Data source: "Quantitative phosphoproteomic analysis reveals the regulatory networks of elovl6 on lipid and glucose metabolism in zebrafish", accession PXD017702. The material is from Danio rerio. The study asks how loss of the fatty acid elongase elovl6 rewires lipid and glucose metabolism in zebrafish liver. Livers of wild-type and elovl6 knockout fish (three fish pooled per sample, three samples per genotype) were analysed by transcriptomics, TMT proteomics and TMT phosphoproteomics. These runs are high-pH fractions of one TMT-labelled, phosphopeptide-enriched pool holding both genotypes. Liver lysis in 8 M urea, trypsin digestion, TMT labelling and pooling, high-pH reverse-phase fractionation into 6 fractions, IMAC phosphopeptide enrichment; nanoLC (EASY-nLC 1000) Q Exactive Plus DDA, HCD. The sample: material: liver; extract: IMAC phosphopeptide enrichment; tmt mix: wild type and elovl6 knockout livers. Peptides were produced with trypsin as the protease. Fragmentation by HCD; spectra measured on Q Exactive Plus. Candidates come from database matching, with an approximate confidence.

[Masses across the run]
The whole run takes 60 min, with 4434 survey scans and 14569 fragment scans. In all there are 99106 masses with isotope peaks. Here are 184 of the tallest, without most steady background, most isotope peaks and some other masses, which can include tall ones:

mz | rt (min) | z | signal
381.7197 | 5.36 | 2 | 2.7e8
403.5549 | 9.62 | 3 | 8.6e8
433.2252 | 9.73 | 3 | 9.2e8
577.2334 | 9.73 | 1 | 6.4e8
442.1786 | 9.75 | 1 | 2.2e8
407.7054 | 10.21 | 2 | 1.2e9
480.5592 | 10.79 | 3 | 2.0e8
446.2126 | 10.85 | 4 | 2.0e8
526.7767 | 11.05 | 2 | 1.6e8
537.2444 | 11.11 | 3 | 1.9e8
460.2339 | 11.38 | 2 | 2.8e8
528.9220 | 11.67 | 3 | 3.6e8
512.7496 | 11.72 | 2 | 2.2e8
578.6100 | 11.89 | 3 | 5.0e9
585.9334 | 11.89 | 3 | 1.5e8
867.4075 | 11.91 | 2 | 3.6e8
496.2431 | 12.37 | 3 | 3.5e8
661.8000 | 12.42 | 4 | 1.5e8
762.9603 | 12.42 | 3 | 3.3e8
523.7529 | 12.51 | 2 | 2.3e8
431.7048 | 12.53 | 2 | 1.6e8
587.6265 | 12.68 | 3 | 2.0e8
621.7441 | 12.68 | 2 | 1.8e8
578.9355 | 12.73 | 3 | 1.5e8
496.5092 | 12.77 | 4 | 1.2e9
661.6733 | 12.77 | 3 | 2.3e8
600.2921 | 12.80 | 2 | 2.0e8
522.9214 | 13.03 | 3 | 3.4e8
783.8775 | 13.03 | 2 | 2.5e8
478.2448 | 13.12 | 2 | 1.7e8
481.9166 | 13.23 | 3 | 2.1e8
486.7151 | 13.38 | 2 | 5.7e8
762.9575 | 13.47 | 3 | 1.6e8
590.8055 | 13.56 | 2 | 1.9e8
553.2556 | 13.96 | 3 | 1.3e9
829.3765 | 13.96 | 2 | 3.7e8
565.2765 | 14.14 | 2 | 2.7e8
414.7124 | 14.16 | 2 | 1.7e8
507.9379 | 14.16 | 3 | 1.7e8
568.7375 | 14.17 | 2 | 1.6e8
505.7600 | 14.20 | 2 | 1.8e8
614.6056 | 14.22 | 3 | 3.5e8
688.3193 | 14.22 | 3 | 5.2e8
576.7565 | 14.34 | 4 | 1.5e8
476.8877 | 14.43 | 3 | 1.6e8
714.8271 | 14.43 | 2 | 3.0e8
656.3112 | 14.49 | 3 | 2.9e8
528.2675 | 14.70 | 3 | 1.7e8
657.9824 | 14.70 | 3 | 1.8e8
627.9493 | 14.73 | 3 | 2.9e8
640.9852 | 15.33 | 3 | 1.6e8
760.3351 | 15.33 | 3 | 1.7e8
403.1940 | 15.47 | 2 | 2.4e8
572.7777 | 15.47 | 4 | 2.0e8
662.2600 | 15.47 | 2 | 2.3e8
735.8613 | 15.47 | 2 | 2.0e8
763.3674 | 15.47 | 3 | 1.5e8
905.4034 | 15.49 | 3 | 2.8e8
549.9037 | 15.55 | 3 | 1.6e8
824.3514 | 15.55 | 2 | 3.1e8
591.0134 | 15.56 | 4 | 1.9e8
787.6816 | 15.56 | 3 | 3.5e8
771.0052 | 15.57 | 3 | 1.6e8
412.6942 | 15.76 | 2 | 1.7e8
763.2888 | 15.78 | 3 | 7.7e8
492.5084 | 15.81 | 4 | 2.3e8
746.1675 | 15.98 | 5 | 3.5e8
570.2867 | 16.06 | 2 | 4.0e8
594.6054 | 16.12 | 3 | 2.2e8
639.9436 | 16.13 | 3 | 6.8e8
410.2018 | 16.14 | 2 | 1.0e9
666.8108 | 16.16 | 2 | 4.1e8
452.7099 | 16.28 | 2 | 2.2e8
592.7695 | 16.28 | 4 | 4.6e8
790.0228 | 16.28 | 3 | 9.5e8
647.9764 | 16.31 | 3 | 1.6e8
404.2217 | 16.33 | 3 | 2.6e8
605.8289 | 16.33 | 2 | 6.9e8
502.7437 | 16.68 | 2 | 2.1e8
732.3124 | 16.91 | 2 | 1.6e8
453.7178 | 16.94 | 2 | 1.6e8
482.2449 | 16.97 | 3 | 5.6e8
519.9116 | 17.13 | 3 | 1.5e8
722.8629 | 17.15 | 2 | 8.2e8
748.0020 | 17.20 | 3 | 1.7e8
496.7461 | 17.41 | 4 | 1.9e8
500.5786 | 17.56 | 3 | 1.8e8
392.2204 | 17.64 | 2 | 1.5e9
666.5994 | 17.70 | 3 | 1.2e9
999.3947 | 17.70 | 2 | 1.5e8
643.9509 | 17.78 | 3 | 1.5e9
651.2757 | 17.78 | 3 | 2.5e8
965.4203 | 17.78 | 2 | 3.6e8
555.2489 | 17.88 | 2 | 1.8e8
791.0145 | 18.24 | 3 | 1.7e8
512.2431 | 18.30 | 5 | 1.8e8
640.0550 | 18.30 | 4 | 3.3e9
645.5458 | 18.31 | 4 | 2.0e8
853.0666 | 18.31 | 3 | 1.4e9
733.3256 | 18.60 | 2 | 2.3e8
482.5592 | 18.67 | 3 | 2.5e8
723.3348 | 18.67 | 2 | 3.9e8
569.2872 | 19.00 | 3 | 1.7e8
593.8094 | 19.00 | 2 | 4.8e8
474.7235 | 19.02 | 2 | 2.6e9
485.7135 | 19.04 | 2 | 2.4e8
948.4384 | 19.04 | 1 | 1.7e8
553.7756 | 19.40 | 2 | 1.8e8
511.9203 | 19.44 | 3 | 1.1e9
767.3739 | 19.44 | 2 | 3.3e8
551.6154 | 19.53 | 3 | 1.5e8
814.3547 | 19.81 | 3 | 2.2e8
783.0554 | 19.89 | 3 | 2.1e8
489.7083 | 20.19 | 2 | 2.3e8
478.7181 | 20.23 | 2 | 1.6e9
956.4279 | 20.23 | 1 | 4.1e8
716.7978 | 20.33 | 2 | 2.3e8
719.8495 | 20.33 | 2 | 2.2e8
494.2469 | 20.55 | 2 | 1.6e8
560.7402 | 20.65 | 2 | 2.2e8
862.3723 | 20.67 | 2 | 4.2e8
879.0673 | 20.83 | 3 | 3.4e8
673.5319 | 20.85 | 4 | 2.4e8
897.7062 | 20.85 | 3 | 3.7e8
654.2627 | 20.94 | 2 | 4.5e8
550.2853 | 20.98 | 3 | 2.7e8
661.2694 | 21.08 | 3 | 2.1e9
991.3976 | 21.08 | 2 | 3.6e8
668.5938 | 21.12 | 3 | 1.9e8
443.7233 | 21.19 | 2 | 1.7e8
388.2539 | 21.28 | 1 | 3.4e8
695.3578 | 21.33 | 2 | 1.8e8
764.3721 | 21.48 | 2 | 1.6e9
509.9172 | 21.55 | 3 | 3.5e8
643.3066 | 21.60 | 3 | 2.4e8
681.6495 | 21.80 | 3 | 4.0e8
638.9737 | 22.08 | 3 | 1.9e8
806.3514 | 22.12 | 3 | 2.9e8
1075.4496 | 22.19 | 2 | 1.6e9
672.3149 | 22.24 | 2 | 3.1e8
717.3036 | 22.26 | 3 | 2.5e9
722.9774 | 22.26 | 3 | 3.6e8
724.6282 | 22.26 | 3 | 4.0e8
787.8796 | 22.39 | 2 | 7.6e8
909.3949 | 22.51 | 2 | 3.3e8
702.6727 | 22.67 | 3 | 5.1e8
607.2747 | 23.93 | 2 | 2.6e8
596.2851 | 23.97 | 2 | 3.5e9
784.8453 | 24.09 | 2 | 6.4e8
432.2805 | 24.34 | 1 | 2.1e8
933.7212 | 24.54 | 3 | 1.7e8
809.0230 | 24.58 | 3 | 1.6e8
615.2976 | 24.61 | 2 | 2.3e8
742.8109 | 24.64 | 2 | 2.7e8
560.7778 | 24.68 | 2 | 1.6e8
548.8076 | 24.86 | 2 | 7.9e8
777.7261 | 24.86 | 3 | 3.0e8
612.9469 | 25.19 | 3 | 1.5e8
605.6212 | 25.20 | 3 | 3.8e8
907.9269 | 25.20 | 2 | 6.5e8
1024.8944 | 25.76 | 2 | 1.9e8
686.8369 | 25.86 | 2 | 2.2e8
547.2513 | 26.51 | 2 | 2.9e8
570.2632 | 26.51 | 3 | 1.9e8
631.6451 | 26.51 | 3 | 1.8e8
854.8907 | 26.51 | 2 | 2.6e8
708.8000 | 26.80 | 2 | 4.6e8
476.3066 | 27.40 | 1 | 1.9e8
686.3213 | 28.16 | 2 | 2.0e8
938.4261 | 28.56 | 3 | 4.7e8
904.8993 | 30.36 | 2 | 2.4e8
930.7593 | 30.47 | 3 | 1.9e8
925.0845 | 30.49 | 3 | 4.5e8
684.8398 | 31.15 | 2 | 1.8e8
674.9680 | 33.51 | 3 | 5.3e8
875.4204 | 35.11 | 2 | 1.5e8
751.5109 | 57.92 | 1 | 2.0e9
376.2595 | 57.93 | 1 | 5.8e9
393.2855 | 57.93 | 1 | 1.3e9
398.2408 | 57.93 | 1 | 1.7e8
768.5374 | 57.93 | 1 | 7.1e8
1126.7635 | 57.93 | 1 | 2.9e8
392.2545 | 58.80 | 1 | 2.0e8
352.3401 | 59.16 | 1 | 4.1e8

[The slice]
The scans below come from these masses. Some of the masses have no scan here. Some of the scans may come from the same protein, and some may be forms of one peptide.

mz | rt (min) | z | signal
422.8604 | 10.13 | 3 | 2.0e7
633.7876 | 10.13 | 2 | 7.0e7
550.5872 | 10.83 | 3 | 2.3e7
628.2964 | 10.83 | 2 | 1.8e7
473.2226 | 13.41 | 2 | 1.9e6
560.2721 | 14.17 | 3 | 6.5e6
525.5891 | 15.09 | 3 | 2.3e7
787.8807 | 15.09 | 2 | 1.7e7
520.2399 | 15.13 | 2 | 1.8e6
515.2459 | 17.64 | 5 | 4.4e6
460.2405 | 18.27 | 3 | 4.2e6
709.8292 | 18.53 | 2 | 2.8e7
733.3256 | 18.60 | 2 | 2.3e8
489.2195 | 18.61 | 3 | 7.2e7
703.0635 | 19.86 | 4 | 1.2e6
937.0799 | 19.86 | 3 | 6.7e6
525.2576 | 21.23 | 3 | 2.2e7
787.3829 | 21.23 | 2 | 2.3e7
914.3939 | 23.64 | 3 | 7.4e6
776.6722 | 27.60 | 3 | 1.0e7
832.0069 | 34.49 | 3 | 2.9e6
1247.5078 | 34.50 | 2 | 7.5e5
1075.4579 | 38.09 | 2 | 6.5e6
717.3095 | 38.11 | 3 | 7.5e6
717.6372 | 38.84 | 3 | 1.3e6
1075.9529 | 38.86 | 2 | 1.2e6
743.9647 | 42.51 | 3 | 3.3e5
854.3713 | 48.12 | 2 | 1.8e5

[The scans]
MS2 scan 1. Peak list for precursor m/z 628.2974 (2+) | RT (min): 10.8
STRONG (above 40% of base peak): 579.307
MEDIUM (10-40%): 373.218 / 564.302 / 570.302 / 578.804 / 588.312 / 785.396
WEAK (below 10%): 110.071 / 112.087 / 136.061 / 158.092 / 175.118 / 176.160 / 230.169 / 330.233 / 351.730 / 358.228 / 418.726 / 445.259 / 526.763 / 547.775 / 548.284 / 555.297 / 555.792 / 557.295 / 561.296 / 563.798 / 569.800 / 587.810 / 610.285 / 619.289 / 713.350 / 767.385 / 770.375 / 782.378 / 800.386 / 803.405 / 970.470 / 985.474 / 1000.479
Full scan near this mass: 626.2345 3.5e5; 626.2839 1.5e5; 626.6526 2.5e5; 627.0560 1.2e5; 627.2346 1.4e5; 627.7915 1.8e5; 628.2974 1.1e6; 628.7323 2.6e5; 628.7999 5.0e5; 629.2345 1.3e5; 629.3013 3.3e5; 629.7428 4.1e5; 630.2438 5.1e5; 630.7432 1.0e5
Annotated peaks:
112.087	Imm-R-NH3
158.092	y1-NH3
175.118	y1
230.169	whole tag
330.233	a1
358.228	b1
373.218	y3
445.259	b2
579.307	precursor-H3PO4++
619.289	precursor-H2O++
713.350	y7-H3PO4
785.396	b6-H3PO4
800.386	y8-H3PO4
Candidate: [TMT6plex]-QSPSSS[Phospho]PTR
Posterior probability: 75%
Other candidates: [TMT6plex]-QSPS[Phospho]SSPTR, 10%; [TMT6plex]-QSPSS[Phospho]SPTR, 10%
The fragments leave the site open.
Protein: choline-phosphate cytidylyltransferase (pcyt1aa, A0A8M9Q8R8)

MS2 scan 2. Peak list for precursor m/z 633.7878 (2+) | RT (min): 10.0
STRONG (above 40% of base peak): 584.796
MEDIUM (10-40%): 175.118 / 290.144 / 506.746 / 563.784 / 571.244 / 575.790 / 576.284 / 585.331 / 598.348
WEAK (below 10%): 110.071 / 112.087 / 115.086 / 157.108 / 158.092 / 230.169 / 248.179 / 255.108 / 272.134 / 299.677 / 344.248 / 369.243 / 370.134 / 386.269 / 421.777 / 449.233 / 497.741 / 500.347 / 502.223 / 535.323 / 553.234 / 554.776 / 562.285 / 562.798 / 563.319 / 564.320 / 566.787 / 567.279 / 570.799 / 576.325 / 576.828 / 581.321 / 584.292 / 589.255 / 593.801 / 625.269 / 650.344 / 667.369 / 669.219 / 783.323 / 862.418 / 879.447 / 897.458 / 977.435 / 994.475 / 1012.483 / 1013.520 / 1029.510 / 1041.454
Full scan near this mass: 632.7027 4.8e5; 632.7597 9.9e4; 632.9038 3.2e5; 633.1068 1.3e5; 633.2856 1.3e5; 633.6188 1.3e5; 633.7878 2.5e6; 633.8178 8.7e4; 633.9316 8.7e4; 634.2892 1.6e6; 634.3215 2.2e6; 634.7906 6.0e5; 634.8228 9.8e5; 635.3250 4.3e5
Annotated peaks:
112.087	Imm-R-NH3
157.108	y1-H2O
158.092	y1-NH3
175.118	y1
230.169	whole tag
272.134	y2-H2O
290.144	y2
386.269	b1
497.741	b7-H3PO4++
502.223	y4
571.244	y5-H3PO4
581.321	b3-NH3
584.796	precursor-H3PO4++
598.348	b3
625.269	precursor-NH3++
667.369	b4-H3PO4
669.219	y5
783.323	y7-H3PO4
879.447	b6-H3PO4
994.475	b7-H3PO4
Candidate: [TMT6plex]-RPDS[Phospho]PDDR
Posterior probability: 99%
Protein: Zinc finger RNA-binding protein (zfr2, A0A8M2B8G8)

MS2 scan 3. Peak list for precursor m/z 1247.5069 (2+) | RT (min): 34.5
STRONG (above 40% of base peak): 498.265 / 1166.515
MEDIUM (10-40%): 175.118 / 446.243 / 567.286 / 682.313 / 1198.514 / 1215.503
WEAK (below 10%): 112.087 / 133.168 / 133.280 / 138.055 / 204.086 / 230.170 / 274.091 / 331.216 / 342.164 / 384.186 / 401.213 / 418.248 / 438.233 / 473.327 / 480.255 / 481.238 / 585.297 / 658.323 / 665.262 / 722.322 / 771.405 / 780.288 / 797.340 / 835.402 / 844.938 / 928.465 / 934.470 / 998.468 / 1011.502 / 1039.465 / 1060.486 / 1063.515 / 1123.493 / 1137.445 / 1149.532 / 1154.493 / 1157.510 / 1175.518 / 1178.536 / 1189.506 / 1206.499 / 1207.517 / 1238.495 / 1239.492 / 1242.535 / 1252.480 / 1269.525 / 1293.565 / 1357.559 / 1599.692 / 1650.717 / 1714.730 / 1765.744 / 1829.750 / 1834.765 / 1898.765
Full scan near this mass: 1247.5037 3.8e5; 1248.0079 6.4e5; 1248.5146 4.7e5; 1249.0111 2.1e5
Annotated peaks:
112.087	Imm-R-NH3
175.118	y1
230.170	whole tag
331.216	b1
384.186	y3-NH3
401.213	y3
418.248	a2
446.243	b2
480.255	y4-H2O
481.238	y4-NH3
498.265	y4
567.286	y5-H3PO4
658.323	b4-CH4SO
665.262	y5
682.313	y6-H3PO4
722.322	b4
771.405	b5-CH4SO
780.288	y6
797.340	y7-H3PO4
835.402	b5
934.470	b6-CH4SO
998.468	b6
1039.465	y9-H3PO4
1063.515	b7-CH4SO
1137.445	y9
1154.493	y10-H3PO4
1178.536	b8-CH4SO
1198.514	precursor-H3PO4++
1215.503	precursor-CH4SO++
1238.495	precursor-H2O++
1242.535	b8
1252.480	y10
1269.525	y11-H3PO4
1293.565	b9-CH4SO
1357.559	b9
1599.692	b11
1650.717	b12-CH4SO
1714.730	b12
1765.744	b13-CH4SO
1829.750	b13
1898.765	b14-H3PO4
Candidate: [TMT6plex]-TDM[Oxidation]ELYEDDLEDDS[Phospho]PPER
Posterior probability: 99%
Protein: Inositol hexakisphosphate and diphosphoinositol-pentakisphosphate kinase (ppip5k1a, A0AB32TTL5)

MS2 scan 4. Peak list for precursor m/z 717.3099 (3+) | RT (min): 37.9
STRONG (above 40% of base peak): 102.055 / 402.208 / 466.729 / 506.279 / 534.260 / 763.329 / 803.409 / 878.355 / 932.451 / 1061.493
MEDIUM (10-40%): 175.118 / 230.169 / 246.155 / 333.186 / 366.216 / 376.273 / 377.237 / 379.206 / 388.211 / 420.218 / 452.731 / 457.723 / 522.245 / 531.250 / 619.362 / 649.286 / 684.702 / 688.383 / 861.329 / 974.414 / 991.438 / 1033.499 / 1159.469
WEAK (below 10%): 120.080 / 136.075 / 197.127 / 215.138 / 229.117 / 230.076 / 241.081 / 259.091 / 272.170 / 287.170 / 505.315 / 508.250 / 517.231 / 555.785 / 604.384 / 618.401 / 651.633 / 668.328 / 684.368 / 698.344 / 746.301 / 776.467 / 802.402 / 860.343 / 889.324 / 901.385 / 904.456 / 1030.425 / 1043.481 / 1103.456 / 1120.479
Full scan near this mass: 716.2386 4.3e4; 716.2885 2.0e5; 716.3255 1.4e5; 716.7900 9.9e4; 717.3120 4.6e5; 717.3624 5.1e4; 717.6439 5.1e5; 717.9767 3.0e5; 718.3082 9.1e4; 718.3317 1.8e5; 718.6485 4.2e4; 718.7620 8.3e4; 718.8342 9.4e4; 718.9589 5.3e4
Annotated peaks:
102.055	Imm-E
120.080	Imm-F
175.118	y1
229.117	internal LD
230.076	internal DN
230.169	whole tag
241.081	internal EE-H2O
246.155	y2
259.091	internal EE
333.186	y3
377.237	b1
402.208	y4-H2O
420.218	y4
506.279	b2
517.231	y5-NH3
534.260	y5
619.362	b3
649.286	y6
688.383	b4-H3PO4
746.301	y7-NH3
763.329	y7
803.409	b5-H3PO4
860.343	y8-H2O
861.329	y8-NH3
878.355	y8
901.385	b5
932.451	b6-H3PO4
974.414	y9-NH3
991.438	y9
1030.425	b6
1061.493	b7-H3PO4
1103.456	y10-NH3
1120.479	y10
1159.469	b7
Candidate: [TMT6plex]-FELS[Phospho]DEELDNDNSSAR
Posterior probability: 99%
Protein: Spectrin beta chain, erythrocytic isoform X2 (sptb, A0AC58HNL4)

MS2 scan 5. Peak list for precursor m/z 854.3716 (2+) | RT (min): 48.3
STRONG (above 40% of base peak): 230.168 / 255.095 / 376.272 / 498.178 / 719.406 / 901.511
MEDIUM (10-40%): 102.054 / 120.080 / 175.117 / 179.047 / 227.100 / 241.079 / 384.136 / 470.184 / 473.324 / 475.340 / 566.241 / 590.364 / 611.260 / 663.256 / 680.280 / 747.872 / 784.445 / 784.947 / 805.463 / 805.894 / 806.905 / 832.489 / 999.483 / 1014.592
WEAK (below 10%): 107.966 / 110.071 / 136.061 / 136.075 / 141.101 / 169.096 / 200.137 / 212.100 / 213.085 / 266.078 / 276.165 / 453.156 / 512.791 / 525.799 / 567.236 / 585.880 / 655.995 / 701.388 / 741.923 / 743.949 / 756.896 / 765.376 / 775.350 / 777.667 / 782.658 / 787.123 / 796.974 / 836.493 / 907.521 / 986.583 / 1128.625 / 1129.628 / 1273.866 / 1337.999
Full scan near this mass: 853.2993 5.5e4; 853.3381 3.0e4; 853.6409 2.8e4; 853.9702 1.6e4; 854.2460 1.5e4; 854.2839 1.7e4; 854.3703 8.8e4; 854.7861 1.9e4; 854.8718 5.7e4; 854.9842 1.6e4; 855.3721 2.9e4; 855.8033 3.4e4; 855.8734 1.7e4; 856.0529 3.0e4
Annotated peaks:
102.054	Imm-E
230.168	whole tag
255.095	b2-H3PO4
376.272	y1
384.136	b3-H3PO4
475.340	y2
498.178	b4-H3PO4
590.364	y3
611.260	b5-H3PO4
719.406	y4
832.489	y5
901.511	y6-H3PO4
999.483	y6
1014.592	y7-H3PO4
1128.625	y8-H3PO4
1129.628	y8-H3PO4 isotope
Candidate: [Acetyl]-T[Phospho]EENIS[Phospho]IEDVK[TMT6plex]
Posterior probability: 99%
Protein: Amino acid transporter (slc1a5, D7RVS2)

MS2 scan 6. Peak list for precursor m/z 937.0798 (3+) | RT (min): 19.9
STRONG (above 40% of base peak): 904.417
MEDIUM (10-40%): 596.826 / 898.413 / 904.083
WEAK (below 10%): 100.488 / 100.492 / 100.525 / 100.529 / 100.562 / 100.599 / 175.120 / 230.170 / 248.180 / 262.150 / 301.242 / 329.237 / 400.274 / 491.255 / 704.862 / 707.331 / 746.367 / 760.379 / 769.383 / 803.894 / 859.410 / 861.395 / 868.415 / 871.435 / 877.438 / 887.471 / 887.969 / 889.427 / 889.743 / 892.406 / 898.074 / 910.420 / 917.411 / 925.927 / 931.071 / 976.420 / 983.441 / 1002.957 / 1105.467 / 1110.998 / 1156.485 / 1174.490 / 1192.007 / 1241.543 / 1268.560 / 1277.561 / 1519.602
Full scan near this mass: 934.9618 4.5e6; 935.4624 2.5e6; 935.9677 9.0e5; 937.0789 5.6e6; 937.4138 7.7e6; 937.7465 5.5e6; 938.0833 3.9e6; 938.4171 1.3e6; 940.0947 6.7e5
Annotated peaks:
175.120	y1
230.170	whole tag
262.150	y2
301.242	a1
329.237	b1
400.274	b2
491.255	y4
596.826	y8++
704.862	y10++
707.331	y6
746.367	b5
760.379	y11-H2O++
769.383	y11++
803.894	y12-H3PO4++
861.395	b6
868.415	y13-H3PO4++
904.417	precursor-H3PO4+++
917.411	y13++
925.927	y14-H3PO4++
931.071	precursor-H2O+++
976.420	b7
983.441	y15-H3PO4++
1002.957	b14-H3PO4++
1105.467	b8
1110.998	b16-H3PO4++
1156.485	y18-H3PO4++
1174.490	b9-H3PO4
1192.007	y19-H3PO4++
1519.602	b12-H3PO4
Candidate: [TMT6plex]-VAC[Carbamidomethyl]ADDDES[Phospho]ETDK[TMT6plex]QSETQSR
Posterior probability: 95%
Protein: Zinc finger RNA-binding protein (zfr2, A0A8M2B8G8)

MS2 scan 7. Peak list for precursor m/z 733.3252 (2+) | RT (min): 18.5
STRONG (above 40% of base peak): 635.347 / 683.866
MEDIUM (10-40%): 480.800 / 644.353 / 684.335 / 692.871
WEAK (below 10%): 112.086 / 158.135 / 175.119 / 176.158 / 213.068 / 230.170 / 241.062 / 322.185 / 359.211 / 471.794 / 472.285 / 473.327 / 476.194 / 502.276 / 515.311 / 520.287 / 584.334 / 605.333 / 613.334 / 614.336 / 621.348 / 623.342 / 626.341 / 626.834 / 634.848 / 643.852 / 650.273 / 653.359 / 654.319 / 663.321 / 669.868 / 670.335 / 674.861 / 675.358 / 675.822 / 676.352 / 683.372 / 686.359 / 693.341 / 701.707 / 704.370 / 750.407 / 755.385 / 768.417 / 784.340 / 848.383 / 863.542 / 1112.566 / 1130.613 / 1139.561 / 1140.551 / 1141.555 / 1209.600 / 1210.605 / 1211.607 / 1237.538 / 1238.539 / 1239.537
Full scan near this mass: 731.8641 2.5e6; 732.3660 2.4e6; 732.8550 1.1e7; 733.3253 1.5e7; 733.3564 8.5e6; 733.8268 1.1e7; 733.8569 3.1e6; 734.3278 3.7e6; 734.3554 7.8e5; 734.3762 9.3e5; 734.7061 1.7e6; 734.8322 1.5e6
Annotated peaks:
112.086	Imm-R-NH3
175.119	y1
230.170	whole tag
322.185	y2
359.211	b1
502.276	y4-H2O
515.311	b2
520.287	y4
584.334	b3-H3PO4
654.319	a3
684.335	precursor-H3PO4++
686.359	y6-H3PO4
784.340	y6
848.383	b5-H3PO4
Candidate: [TMT6plex]-ERS[Phospho]PS[Phospho]PTFR
Posterior probability: 85%
Other candidates: [TMT6plex]-ERS[Phospho]PSPT[Phospho]FR, 5%
The fragments leave the site open.
Protein: choline-phosphate cytidylyltransferase (pcyt1aa, A0A8M9Q8R8)

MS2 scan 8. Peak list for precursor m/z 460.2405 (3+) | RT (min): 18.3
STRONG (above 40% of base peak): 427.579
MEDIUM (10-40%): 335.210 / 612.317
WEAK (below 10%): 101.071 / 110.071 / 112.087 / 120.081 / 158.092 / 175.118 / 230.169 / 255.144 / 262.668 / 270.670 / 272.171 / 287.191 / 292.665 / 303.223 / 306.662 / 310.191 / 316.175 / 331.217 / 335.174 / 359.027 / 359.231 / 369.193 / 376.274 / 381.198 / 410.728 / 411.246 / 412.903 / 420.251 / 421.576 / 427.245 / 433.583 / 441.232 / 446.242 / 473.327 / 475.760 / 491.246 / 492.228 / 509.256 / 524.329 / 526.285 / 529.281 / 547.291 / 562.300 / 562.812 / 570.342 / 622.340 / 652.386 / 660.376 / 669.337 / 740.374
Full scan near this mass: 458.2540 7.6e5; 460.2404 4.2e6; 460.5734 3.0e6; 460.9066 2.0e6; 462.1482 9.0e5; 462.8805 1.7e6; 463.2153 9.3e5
Annotated peaks:
112.087	Imm-R-NH3
158.092	y1-NH3
175.118	y1
230.169	whole tag
255.144	y2-NH3
262.668	y4-NH3++
272.171	y2
303.223	a1
331.217	b1
335.210	y6++
411.246	y3-NH3
427.579	precursor-H3PO4+++
475.760	y9-H3PO4++
524.329	y4-NH3
612.317	b4-H3PO4
652.386	y6-NH3
669.337	b5-H3PO4
740.374	b6-H3PO4
Candidate: [TMT6plex]-TPS[Phospho]DGAIRPR
Posterior probability: 90%
Protein: Mitogen-activated protein kinase kinase kinase (map3k10, F1Q5J2)

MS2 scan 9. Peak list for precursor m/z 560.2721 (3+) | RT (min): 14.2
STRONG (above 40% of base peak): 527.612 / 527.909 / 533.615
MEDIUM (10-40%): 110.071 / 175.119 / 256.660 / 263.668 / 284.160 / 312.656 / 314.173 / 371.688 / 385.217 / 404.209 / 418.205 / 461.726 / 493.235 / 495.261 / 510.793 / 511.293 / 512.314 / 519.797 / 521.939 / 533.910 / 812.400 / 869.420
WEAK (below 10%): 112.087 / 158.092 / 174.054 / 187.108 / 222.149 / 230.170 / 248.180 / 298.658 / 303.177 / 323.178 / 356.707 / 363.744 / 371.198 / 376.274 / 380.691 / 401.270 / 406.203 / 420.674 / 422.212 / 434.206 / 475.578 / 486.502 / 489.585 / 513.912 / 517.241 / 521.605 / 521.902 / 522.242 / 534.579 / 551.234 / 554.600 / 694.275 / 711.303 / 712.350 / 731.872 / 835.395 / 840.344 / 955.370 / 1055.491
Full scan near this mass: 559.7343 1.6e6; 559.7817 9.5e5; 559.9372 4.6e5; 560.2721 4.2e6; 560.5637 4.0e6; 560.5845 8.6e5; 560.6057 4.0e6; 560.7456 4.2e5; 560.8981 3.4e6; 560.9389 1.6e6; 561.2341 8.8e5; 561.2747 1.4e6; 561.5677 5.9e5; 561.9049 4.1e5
Annotated peaks:
110.071	Imm-H
112.087	Imm-R-NH3
158.092	y1-NH3
175.119	y1
222.149	b2++
230.170	whole tag
263.668	b3-H3PO4++
303.177	y2
312.656	b3++
356.707	b4-H3PO4++
385.217	b5-H3PO4++
434.206	b5++
517.241	b7-H2O++
527.612	precursor-H3PO4+++
554.600	precursor-NH3+++
812.400	y7
869.420	y8
1055.491	y9
Candidate: [TMT6plex]-GRT[Phospho]WGPSSTHQR
Posterior probability: 99%
Protein: Mitogen-activated protein kinase kinase kinase (map3k10, F1Q5J2)

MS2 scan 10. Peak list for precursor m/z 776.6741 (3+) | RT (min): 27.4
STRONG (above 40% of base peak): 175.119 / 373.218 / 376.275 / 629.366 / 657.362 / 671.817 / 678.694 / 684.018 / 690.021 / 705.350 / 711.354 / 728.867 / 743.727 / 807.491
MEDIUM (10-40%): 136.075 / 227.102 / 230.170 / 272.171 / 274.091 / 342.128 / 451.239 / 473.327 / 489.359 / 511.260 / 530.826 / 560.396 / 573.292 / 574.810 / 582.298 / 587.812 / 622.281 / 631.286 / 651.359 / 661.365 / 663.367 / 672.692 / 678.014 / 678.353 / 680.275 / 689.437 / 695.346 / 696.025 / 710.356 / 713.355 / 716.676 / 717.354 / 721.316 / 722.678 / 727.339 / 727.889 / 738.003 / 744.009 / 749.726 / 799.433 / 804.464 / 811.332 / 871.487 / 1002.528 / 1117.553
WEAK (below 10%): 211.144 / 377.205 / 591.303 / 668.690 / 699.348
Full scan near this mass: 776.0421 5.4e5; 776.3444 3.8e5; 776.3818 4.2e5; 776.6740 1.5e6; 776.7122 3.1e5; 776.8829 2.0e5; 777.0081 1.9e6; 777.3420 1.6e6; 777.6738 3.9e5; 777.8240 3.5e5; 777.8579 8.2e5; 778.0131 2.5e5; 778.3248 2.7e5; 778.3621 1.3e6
Annotated peaks:
175.119	y1
230.170	whole tag
373.218	y3
377.205	b1
631.286	y11-H3PO4++
680.275	y11++
710.356	b10-H3PO4++
713.355	y7-H3PO4
744.009	precursor-H3PO4+++
811.332	y7
871.487	b6-H3PO4
Candidate: [TMT6plex]-M[Oxidation]LQAIS[Phospho]PRQS[Phospho]PSSS[Phospho]PTR
Posterior probability: 60%
Other candidates: [TMT6plex]-M[Oxidation]LQAIS[Phospho]PRQS[Phospho]PSS[Phospho]SPTR, 5%; another sequence or form, 35%
The fragments leave the site open.
Protein: choline-phosphate cytidylyltransferase (pcyt1aa, A0A8M9Q8R8), if the peptide is right

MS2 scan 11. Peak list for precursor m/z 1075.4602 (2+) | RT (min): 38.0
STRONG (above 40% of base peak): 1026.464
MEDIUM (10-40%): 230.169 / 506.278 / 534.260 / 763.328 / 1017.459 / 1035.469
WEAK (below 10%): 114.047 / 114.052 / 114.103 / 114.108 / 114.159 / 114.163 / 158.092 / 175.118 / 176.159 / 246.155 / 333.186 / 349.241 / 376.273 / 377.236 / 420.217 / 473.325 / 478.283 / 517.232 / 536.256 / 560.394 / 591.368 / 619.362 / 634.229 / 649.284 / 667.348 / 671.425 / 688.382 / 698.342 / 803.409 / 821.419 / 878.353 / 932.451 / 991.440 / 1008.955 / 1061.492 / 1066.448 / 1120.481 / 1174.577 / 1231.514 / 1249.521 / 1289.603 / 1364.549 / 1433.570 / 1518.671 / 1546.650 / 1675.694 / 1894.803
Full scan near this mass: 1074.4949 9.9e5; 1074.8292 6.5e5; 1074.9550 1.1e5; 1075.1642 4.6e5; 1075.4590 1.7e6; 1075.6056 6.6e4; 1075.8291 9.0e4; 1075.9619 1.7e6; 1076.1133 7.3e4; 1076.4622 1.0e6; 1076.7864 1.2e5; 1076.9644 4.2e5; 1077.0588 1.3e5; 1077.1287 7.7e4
Same neutral mass as scan 4, at another charge and at about the same time. Recurring here: that scan's y3, y4, y5, y6, y7, y8, y9 and y10.
Annotated peaks:
158.092	y1-NH3
175.118	y1
230.169	whole tag
246.155	y2
333.186	y3
349.241	a1
377.236	b1
420.217	y4
478.283	a2
506.278	b2
517.232	y5-NH3
534.260	y5
591.368	a3
619.362	b3
649.284	y6
688.382	b4-H3PO4
763.328	y7
803.409	b5-H3PO4
878.353	y8
932.451	b6-H3PO4
991.440	y9
1026.464	precursor-H3PO4++
1061.492	b7-H3PO4
1066.448	precursor-H2O++
1120.481	y10
1174.577	b8-H3PO4
1231.514	y11-H2O
1249.521	y11
1289.603	b9-H3PO4
1364.549	y12
1433.570	y13-H3PO4
1518.671	b11-H3PO4
1546.650	y14-H3PO4
1675.694	y15-H3PO4
Candidate: [TMT6plex]-FELS[Phospho]DEELDNDNSSAR
Posterior probability: 99%
Protein: Spectrin beta chain, erythrocytic isoform X2 (sptb, A0AC58HNL4)

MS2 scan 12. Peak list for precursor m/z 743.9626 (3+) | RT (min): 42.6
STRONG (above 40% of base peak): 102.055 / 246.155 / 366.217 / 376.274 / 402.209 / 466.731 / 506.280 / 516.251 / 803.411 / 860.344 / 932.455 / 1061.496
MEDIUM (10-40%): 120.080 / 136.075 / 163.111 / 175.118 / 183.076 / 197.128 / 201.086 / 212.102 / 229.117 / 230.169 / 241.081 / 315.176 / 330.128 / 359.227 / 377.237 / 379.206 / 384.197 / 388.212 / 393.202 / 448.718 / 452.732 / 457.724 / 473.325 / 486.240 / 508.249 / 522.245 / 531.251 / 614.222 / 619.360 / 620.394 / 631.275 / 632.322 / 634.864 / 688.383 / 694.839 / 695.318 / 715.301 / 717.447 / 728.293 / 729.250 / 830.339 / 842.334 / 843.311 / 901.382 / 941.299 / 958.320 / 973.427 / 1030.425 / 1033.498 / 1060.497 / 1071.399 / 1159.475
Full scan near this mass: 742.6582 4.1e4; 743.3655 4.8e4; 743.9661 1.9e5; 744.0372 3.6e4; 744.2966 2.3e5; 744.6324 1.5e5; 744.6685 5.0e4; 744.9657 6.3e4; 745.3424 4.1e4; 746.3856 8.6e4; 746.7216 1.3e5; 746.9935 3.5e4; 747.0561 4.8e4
Relative to scan 4, the neutral mass is about 79.96 Da heavier. Recurring here: that scan's b1, b2, b3, b5, b6, b7, y1 and y2. Moved by the same mass: scan 4's y5 to 614.222, y6 to 729.250, y8 to 958.320, y9 to 1071.399.
Annotated peaks:
102.055	Imm-E
120.080	Imm-F
175.118	y1
229.117	internal LD
230.169	whole tag
246.155	y2
315.176	y3-H3PO4
377.237	b1
402.209	y4-H3PO4
506.280	b2
516.251	y5-H3PO4
614.222	y5
619.360	b3
631.275	y6-H3PO4
688.383	b4-H3PO4
729.250	y6
803.411	b5-H3PO4
860.344	y8-H3PO4
901.382	b5
932.455	b6-H3PO4
941.299	y8-NH3
958.320	y8
973.427	y9-H3PO4
1030.425	b6
1061.496	b7-H3PO4
1071.399	y9
1159.475	b7
Candidate: [TMT6plex]-FELS[Phospho]DEELDNDNSS[Phospho]AR
Posterior probability: 95%
Protein: Spectrin beta chain, erythrocytic isoform X2 (sptb, A0AC58HNL4)

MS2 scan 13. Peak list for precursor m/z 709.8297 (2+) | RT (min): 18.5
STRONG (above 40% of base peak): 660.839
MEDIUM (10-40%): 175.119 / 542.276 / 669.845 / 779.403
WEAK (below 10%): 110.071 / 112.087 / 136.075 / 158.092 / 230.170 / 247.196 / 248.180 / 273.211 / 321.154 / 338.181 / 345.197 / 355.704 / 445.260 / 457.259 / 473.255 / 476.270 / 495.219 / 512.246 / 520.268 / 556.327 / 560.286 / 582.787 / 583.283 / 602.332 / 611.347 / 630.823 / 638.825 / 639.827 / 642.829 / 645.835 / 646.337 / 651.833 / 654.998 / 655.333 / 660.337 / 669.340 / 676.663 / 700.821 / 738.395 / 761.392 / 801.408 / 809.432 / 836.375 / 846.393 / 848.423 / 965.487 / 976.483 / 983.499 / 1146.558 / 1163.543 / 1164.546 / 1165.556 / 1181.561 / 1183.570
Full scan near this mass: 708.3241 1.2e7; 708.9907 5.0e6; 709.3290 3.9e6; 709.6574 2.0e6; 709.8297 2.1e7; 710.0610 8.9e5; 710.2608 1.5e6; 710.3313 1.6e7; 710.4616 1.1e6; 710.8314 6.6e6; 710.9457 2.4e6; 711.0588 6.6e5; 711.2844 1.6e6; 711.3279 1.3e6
Annotated peaks:
112.087	Imm-R-NH3
136.075	Imm-Y
158.092	y1-NH3
175.119	y1
230.170	whole tag
321.154	y2-NH3
338.181	y2
345.197	b1
445.260	a2
473.255	b2
495.219	y4-NH3
512.246	y4
542.276	b3-H3PO4
583.283	y5
660.839	precursor-H3PO4++
700.821	precursor-H2O++
738.395	b5-H3PO4
761.392	y7-H2O
779.403	y7
809.432	b6-H3PO4
836.375	b5
848.423	y8-H3PO4
976.483	y9-H3PO4
983.499	b8-H3PO4
1146.558	b9-H3PO4
Candidate: [TMT6plex]-DQS[Phospho]PVASSYR
Posterior probability: 99%
Protein: Membrane-associated guanylate kinase, WW and PDZ domain-containing protein 1 (magi1b, A0A8M2B284)

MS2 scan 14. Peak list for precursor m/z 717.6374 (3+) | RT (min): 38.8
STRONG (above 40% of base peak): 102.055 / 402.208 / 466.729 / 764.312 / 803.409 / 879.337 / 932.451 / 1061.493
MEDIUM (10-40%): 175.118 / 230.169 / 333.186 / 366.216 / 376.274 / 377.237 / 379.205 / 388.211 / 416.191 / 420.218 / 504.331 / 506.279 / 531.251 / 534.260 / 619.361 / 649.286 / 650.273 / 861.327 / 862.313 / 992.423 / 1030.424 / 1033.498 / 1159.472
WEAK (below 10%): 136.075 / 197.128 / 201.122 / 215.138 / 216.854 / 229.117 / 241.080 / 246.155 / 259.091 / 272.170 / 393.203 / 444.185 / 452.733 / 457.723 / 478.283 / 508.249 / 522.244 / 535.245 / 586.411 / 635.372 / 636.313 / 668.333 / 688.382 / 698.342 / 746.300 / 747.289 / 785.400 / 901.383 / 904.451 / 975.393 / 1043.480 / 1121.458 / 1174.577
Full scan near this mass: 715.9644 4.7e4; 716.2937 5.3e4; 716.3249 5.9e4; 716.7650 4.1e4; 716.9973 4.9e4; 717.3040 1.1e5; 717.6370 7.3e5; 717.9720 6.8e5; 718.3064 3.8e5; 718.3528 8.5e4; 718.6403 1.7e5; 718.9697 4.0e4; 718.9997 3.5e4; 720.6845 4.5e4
Relative to scan 4, the neutral mass is about 0.98 Da heavier. Recurring here: scan 4's b6, b7, y1, y2, y3, y4, y5 and y6. Shifted by that mass: that scan's y7 to 764.312, y8 to 879.337, y9 to 992.423, y10 to 1121.458.
Annotated peaks:
102.055	Imm-E
175.118	y1
201.122	internal LD-CO
229.117	internal LD
230.169	whole tag
241.080	internal EE-H2O
246.155	y2
259.091	internal EE
333.186	y3
377.237	b1
402.208	y4-H2O
420.218	y4
478.283	a2
506.279	b2
534.260	y5
619.361	b3
649.286	y6
688.382	b4-H3PO4
746.300	y7-H2O
747.289	y7-NH3
764.312	y7
803.409	b5-H3PO4
861.327	y8-H2O
862.313	y8-NH3
879.337	y8
901.383	b5
932.451	b6-H3PO4
975.393	y9-NH3
992.423	y9
1030.424	b6
1061.493	b7-H3PO4
1121.458	y10
1159.472	b7
1174.577	b8-H3PO4
Candidate: [TMT6plex]-FELS[Phospho]DEELDN[Deamidated]DNSSAR
Posterior probability: 60%
Other candidates: [TMT6plex]-FELS[Phospho]DEELDNDN[Deamidated]SSAR, 30%
Protein: Spectrin beta chain, erythrocytic isoform X2 (sptb, A0AC58HNL4)

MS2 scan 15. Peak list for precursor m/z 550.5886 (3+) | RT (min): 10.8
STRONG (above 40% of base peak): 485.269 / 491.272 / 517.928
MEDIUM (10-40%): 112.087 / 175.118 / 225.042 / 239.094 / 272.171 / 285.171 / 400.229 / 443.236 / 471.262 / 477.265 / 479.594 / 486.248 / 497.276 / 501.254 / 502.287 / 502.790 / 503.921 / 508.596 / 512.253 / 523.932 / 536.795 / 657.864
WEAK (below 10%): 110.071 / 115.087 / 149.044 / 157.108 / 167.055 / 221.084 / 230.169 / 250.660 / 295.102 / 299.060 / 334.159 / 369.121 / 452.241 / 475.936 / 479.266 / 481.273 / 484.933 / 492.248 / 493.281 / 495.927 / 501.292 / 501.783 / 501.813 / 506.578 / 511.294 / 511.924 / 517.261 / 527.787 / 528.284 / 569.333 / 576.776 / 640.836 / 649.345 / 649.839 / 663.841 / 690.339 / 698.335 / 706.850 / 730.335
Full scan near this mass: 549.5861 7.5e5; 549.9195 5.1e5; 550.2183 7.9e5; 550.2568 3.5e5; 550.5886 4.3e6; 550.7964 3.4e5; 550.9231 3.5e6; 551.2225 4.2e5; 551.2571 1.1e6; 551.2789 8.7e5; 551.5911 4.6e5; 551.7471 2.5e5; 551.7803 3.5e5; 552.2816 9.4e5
Annotated peaks:
112.087	Imm-R-NH3
157.108	y1-H2O
175.118	y1
230.169	whole tag
250.660	b2++
285.171	b3-H3PO4++
334.159	b3++
400.229	y3
443.236	y7-H3PO4++
493.281	b6-H3PO4++
517.928	precursor-H3PO4+++
569.333	b3-H3PO4
576.776	b7-H3PO4++
Candidate: [TMT6plex]-NRS[Phospho]PYRS[Phospho]PQR
Posterior probability: 40%
Other candidates: another sequence or form, 60%
Protein: Membrane-associated guanylate kinase, WW and PDZ domain-containing protein 1 (magi1b, A0A8M2B284), if the peptide is right

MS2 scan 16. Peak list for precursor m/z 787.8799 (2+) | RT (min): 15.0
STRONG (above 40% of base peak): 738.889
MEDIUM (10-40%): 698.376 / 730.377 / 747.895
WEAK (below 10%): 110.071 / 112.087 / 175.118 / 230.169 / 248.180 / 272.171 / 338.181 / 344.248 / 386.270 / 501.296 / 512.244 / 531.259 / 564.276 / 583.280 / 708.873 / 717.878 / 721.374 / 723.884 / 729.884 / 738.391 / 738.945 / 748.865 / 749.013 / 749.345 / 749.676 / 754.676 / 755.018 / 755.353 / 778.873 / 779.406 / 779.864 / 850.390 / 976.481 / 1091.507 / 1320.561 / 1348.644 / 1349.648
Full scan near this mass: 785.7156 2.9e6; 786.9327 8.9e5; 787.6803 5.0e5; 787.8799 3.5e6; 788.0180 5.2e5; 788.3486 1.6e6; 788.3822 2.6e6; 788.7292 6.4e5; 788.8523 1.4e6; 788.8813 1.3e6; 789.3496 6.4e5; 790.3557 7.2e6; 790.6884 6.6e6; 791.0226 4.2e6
Compared with scan 13, the neutral mass is about 156.10 Da heavier. The peaks in common include that scan's y1, y2, y4, y5 and y7. Moved by the same mass: scan 13's b1 to 501.296 (b2 here).
Annotated peaks:
112.087	Imm-R-NH3
175.118	y1
230.169	whole tag
338.181	y2
386.270	b1
501.296	b2
512.244	y4
583.280	y5
698.376	b4-H3PO4
738.889	precursor-H3PO4++
778.873	precursor-H2O++
779.406	y7
976.481	y9-H3PO4
1091.507	y10-H3PO4
Candidate: [TMT6plex]-RDQS[Phospho]PVASSYR
Posterior probability: 99%
Protein: Membrane-associated guanylate kinase, WW and PDZ domain-containing protein 1 (magi1b, A0A8M2B284)

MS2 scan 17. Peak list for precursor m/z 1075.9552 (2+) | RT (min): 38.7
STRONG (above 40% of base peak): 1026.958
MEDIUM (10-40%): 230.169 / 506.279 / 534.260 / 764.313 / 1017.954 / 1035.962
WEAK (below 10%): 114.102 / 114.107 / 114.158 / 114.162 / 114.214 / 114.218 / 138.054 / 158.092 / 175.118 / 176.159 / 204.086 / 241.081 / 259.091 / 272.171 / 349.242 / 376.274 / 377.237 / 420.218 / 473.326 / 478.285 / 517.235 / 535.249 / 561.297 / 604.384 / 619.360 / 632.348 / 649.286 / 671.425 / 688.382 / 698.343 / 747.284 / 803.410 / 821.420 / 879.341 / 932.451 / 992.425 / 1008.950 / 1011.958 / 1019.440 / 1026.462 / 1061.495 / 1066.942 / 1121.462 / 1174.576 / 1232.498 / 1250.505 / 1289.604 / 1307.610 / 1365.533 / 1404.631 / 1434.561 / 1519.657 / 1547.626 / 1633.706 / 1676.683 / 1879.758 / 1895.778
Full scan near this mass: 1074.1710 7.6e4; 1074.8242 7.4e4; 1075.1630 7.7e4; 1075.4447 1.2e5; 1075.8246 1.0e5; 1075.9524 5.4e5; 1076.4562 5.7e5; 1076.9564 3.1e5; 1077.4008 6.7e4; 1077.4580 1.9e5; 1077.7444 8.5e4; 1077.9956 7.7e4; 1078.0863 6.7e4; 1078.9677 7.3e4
Relative to scan 4, the neutral mass is about 0.99 Da heavier. Recurring here: scan 4's b1, b2, b3, y1, y4, y5 and y6. Moved by the same mass: that scan's y7 to 764.313, y8 to 879.341, y9 to 992.425, y10 to 1121.462.
Annotated peaks:
158.092	y1-NH3
175.118	y1
230.169	whole tag
241.081	internal EE-H2O
259.091	internal EE
349.242	a1
377.237	b1
420.218	y4
478.285	a2
506.279	b2
517.235	y5-NH3
534.260	y5
619.360	b3
649.286	y6
688.382	b4-H3PO4
747.284	y7-NH3
764.313	y7
803.410	b5-H3PO4
879.341	y8
932.451	b6-H3PO4
992.425	y9
1026.958	precursor-H3PO4++
1061.495	b7-H3PO4
1066.942	precursor-H2O++
1121.462	y10
1174.576	b8-H3PO4
1232.498	y11-H2O
1250.505	y11
1289.604	b9-H3PO4
1365.533	y12
1404.631	b10-H3PO4
1434.561	y13-H3PO4
1519.657	b11-H3PO4
1547.626	y14-H3PO4
1633.706	b12-H3PO4
1676.683	y15-H3PO4
Candidate: [TMT6plex]-FELS[Phospho]DEELDN[Deamidated]DNSSAR
Posterior probability: 90%
Protein: Spectrin beta chain, erythrocytic isoform X2 (sptb, A0AC58HNL4)

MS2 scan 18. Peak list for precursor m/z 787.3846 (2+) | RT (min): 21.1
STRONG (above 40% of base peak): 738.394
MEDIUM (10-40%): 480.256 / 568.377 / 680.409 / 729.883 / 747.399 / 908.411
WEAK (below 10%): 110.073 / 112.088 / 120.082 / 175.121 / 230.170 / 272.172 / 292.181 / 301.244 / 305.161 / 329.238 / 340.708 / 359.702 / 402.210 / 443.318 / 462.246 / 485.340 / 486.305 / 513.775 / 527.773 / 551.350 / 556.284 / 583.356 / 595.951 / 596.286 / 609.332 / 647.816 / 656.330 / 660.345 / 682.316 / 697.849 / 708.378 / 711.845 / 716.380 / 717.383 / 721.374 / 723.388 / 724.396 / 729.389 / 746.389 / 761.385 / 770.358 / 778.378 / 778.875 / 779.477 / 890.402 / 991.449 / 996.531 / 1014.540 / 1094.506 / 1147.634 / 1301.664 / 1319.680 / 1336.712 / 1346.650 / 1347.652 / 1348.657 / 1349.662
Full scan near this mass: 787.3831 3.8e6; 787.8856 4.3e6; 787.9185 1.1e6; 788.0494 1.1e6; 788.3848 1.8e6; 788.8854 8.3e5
Annotated peaks:
112.088	Imm-R-NH3
120.082	Imm-F
175.121	y1
230.170	whole tag
301.244	a1
305.161	y2-NH3
329.238	b1
462.246	y4-H2O
480.256	y4
485.340	b2
568.377	b3-H3PO4
682.316	y6
738.394	precursor-H3PO4++
778.378	precursor-H2O++
778.875	precursor-NH3++
890.402	y8-H2O
908.411	y8
991.449	y9-H3PO4
996.531	b7-H3PO4
1094.506	b7
1301.664	b10-H3PO4
Candidate: [TMT6plex]-VRT[Phospho]PESDSAFR
Posterior probability: 99%
Protein: Membrane-associated guanylate kinase, WW and PDZ domain-containing protein 1 (magi1b, A0A8M2B284)

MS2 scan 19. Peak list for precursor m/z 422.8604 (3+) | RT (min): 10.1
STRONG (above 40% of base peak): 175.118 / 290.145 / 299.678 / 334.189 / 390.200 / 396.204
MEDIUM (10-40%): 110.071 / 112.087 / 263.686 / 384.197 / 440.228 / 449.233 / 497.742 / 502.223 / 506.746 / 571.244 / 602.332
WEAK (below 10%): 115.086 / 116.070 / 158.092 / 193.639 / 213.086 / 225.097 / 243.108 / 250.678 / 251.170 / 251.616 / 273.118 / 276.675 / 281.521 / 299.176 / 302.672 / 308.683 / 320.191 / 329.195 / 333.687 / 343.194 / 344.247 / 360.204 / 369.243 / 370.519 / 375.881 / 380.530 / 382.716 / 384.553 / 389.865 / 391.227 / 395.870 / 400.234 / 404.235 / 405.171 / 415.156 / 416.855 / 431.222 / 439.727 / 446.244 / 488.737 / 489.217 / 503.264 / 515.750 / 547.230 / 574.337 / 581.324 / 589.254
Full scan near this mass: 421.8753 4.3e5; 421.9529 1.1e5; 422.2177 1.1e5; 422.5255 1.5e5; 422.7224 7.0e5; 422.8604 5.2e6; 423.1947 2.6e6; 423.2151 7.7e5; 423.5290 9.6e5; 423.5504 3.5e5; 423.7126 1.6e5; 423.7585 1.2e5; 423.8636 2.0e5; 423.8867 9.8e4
Same neutral mass as scan 2, in a different charge state and at about the same time. The peaks in common include scan 2's y1, y2 and y4.
Annotated peaks:
112.087	Imm-R-NH3
158.092	y1-NH3
175.118	y1
193.639	b1++
213.086	internal PD
251.616	y4++
273.118	y2-NH3
290.145	y2
299.678	b3++
334.189	b4-H3PO4++
382.716	b5-H3PO4++
390.200	precursor-H3PO4+++
405.171	y3
416.855	precursor-H2O+++
440.228	b6-H3PO4++
489.217	b6++
497.742	b7-H3PO4++
502.223	y4
571.244	y5-H3PO4
581.324	b3-NH3
Candidate: [TMT6plex]-RPDS[Phospho]PDDR
Posterior probability: 99%
Protein: Zinc finger RNA-binding protein (zfr2, A0A8M2B8G8)

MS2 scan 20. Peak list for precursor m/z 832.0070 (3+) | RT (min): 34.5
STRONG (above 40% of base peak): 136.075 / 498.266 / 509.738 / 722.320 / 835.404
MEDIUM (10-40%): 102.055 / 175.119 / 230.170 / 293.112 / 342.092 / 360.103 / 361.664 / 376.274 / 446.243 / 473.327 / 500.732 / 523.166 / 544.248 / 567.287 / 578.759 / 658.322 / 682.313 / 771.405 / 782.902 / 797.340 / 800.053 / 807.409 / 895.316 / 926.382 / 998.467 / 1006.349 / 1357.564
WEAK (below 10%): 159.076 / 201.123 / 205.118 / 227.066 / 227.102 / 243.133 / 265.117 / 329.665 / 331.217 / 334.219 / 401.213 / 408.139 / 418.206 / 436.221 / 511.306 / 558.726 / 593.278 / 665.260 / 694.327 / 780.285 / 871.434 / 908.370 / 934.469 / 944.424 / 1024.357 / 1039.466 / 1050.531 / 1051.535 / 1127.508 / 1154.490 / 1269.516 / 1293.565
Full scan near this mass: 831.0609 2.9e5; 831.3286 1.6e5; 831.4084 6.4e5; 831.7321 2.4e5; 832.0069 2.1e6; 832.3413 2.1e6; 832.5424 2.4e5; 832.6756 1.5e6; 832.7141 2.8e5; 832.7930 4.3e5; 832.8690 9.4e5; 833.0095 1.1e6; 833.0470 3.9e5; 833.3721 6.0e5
The same neutral mass as scan 3, at another charge and at about the same time. Recurring here: scan 3's b5, b6, b9, y1, y3, y4, y5 and y6.
Annotated peaks:
102.055	Imm-E
136.075	Imm-Y
175.119	y1
227.102	internal PE
230.170	whole tag
243.133	internal EL
265.117	internal YE-CO
293.112	internal YE
331.217	b1
342.092	internal EDD-H2O
360.103	internal EDD
401.213	y3
408.139	internal YED
446.243	b2
498.266	y4
523.166	internal YEDD
567.287	y5-H3PO4
593.278	b3
658.322	b4-CH4SO
665.260	y5
682.313	y6-H3PO4
694.327	a4
722.320	b4
771.405	b5-CH4SO
780.285	y6
797.340	y7-H3PO4
807.409	a5
835.404	b5
895.316	y7
926.382	y8-H3PO4
934.469	b6-CH4SO
998.467	b6
1006.349	y8-H2O
1024.357	y8
1039.466	y9-H3PO4
1127.508	b7
1154.490	y10-H3PO4
1269.516	y11-H3PO4
1293.565	b9-CH4SO
1357.564	b9
Candidate: [TMT6plex]-TDM[Oxidation]ELYEDDLEDDS[Phospho]PPER
Posterior probability: 99%
Protein: Inositol hexakisphosphate and diphosphoinositol-pentakisphosphate kinase (ppip5k1a, A0AB32TTL5)

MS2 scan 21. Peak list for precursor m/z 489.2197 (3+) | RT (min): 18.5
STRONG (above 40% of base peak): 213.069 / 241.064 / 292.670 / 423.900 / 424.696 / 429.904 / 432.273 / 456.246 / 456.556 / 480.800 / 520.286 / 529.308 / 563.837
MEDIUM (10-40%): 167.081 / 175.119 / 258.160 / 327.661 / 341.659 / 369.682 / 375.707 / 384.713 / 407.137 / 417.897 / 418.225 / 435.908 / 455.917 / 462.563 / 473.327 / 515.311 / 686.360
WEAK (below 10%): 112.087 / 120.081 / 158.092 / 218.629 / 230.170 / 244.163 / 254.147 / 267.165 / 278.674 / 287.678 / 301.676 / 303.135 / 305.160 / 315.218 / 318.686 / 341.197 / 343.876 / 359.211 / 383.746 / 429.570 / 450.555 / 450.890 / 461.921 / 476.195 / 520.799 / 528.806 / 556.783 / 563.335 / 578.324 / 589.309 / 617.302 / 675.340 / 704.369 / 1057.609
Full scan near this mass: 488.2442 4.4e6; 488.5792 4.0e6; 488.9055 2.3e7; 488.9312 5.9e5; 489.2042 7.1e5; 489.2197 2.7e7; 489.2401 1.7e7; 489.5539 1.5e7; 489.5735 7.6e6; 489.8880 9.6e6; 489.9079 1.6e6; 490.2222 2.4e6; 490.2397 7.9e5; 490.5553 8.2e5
Same neutral mass as scan 7, in a different charge state and at about the same time. Recurring here: that scan's b1, b2, y1 and y4.
Annotated peaks:
112.087	Imm-R-NH3
120.081	Imm-F
158.092	y1-NH3
175.119	y1
230.170	whole tag
258.160	b2++
292.670	b3-H3PO4++
305.160	y2-NH3
341.197	b4-H3PO4++
341.659	b3++
359.211	b1
424.696	b5-H3PO4++
456.556	precursor-H3PO4+++
515.311	b2
520.286	y4
589.309	y5-H3PO4
686.360	y6-H3PO4
Candidate: [TMT6plex]-ERS[Phospho]PS[Phospho]PTFR
Posterior probability: 99%
Protein: choline-phosphate cytidylyltransferase (pcyt1aa, A0A8M9Q8R8)

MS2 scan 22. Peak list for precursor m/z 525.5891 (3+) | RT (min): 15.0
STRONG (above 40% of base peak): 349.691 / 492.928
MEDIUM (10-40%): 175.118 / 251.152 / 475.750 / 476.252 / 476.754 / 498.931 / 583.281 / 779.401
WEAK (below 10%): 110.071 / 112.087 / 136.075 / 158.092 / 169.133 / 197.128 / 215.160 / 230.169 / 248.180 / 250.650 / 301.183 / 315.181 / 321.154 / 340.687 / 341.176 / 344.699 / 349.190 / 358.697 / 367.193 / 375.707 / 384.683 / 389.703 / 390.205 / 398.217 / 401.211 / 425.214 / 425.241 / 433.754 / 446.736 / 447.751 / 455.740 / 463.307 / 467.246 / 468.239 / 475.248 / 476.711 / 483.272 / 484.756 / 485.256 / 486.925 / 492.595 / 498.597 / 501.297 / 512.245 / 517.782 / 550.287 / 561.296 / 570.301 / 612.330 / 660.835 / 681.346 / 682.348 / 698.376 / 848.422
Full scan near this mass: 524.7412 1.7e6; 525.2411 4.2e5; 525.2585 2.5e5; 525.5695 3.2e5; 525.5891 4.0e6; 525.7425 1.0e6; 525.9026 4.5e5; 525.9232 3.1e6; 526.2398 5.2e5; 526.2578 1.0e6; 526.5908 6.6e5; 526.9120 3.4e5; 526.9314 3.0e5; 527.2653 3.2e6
Same neutral mass as scan 16, at another charge and at about the same time. The peaks in common include that scan's b2, y1, y4, y5 and y7.
Annotated peaks:
112.087	Imm-R-NH3
136.075	Imm-Y
158.092	y1-NH3
169.133	internal PV-CO
175.118	y1
197.128	internal PV
230.169	whole tag
251.152	b2++
315.181	b3++
321.154	y2-NH3
349.691	b4-H3PO4++
390.205	y7++
398.217	b5-H3PO4++
425.214	y3
447.751	b6-H3PO4++
483.272	b7-H3PO4++
492.928	precursor-H3PO4+++
501.297	b2
512.245	y4
570.301	b9-H3PO4++
583.281	y5
612.330	b3-NH3
682.348	y6
698.376	b4-H3PO4
779.401	y7
848.422	y8-H3PO4
Candidate: [TMT6plex]-RDQS[Phospho]PVASSYR
Posterior probability: 99%
Protein: Membrane-associated guanylate kinase, WW and PDZ domain-containing protein 1 (magi1b, A0A8M2B284)

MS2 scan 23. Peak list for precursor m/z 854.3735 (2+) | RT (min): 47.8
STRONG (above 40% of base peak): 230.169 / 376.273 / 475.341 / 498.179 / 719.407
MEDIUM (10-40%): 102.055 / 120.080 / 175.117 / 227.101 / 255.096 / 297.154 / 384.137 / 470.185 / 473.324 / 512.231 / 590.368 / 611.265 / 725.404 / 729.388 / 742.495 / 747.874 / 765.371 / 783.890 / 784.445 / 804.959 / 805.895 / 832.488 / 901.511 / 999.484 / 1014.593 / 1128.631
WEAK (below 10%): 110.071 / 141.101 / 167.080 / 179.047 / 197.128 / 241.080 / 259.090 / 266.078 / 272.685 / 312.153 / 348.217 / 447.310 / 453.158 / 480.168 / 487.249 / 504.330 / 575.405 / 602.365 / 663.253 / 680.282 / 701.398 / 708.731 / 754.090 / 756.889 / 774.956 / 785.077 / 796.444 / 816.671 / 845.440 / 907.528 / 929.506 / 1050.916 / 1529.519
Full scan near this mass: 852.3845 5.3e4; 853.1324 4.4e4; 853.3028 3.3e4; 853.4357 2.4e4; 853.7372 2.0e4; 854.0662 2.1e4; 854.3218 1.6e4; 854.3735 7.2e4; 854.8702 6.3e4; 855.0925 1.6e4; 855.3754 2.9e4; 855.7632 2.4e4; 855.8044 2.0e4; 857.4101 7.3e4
Same precursor as scan 5. Recurring here: scan 5's y1, y2, y3, y4, y5 and y6.
Annotated peaks:
102.055	Imm-E
230.169	whole tag
241.080	internal EE-H2O
255.096	b2-H3PO4
259.090	internal EE
376.273	y1
384.137	b3-H3PO4
475.341	y2
498.179	b4-H3PO4
590.368	y3
611.265	b5-H3PO4
701.398	y4-H2O
719.407	y4
832.488	y5
901.511	y6-H3PO4
999.484	y6
1014.593	y7-H3PO4
1128.631	y8-H3PO4
Candidate: [Acetyl]-T[Phospho]EENIS[Phospho]IEDVK[TMT6plex]
Posterior probability: 99%
Protein: Amino acid transporter (slc1a5, D7RVS2)

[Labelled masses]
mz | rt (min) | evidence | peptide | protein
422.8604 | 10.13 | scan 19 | [TMT6plex]-RPDS[Phospho]PDDR | zfr2
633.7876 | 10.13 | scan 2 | [TMT6plex]-RPDS[Phospho]PDDR | zfr2
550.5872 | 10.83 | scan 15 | [TMT6plex]-NRS[Phospho]PYRS[Phospho]PQR (only a guess) | magi1b, if the peptide is right
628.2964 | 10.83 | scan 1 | [TMT6plex]-QSPSSS[Phospho]PTR (site uncertain) | pcyt1aa
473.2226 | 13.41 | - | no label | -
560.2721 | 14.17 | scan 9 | [TMT6plex]-GRT[Phospho]WGPSSTHQR | map3k10
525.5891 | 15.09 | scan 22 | [TMT6plex]-RDQS[Phospho]PVASSYR | magi1b
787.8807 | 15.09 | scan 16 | [TMT6plex]-RDQS[Phospho]PVASSYR | magi1b
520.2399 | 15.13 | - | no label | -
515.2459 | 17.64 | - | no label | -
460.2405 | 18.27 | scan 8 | [TMT6plex]-TPS[Phospho]DGAIRPR | map3k10
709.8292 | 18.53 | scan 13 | [TMT6plex]-DQS[Phospho]PVASSYR | magi1b
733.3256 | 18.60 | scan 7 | [TMT6plex]-ERS[Phospho]PS[Phospho]PTFR (site uncertain) | pcyt1aa
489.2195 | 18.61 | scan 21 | [TMT6plex]-ERS[Phospho]PS[Phospho]PTFR | pcyt1aa
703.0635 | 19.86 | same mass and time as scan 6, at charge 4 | [TMT6plex]-VAC[Carbamidomethyl]ADDDES[Phospho]ETDK[TMT6plex]QSETQSR | zfr2
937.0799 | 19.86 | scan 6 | [TMT6plex]-VAC[Carbamidomethyl]ADDDES[Phospho]ETDK[TMT6plex]QSETQSR | zfr2
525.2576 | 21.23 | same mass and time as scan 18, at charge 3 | [TMT6plex]-VRT[Phospho]PESDSAFR | magi1b
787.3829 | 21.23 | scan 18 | [TMT6plex]-VRT[Phospho]PESDSAFR | magi1b
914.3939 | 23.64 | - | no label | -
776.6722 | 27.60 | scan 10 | [TMT6plex]-M[Oxidation]LQAIS[Phospho]PRQS[Phospho]PSSS[Phospho]PTR (uncertain) | pcyt1aa, if the peptide is right
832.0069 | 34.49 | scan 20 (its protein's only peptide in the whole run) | [TMT6plex]-TDM[Oxidation]ELYEDDLEDDS[Phospho]PPER | ppip5k1a (rests on one peptide)
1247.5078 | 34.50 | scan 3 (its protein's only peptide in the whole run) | [TMT6plex]-TDM[Oxidation]ELYEDDLEDDS[Phospho]PPER | ppip5k1a (rests on one peptide)
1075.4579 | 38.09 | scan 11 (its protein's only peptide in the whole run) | [TMT6plex]-FELS[Phospho]DEELDNDNSSAR | sptb (rests on one peptide)
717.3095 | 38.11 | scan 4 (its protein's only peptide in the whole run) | [TMT6plex]-FELS[Phospho]DEELDNDNSSAR | sptb (rests on one peptide)
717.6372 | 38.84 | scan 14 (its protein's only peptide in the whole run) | [TMT6plex]-FELS[Phospho]DEELDN[Deamidated]DNSSAR (uncertain) | sptb (rests on one peptide)
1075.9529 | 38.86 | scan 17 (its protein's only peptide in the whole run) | [TMT6plex]-FELS[Phospho]DEELDN[Deamidated]DNSSAR | sptb (rests on one peptide)
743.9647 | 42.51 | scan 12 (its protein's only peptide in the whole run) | [TMT6plex]-FELS[Phospho]DEELDNDNSS[Phospho]AR | sptb (rests on one peptide)
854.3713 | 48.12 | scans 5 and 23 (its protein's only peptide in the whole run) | [Acetyl]-T[Phospho]EENIS[Phospho]IEDVK[TMT6plex] | slc1a5 (rests on one peptide)

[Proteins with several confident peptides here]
- Scans 1, 7 and 21: 2 peptides of choline-phosphate cytidylyltransferase (pcyt1aa, A0A8M9Q8R8). These scans cover residues 315-332 of its 374 residues. Scan 10 may belong here too.
- Scans 2, 6 and 19: 2 peptides of Zinc finger RNA-binding protein (zfr2, A0A8M2B8G8). These scans cover residues 654-661 and 702-721 of its 1008 residues.
- Scans 8 and 9: 2 peptides of Mitogen-activated protein kinase kinase kinase (map3k10, F1Q5J2). These scans cover residues 613-624 and 887-896 of its 1062 residues.
- Scans 13, 16, 18 and 22: 3 peptides of Membrane-associated guanylate kinase, WW and PDZ domain-containing protein 1 (magi1b, A0A8M2B284). These scans cover residues 1521-1531 and 1554-1564 of its 1625 residues. Scan 15 may belong here too.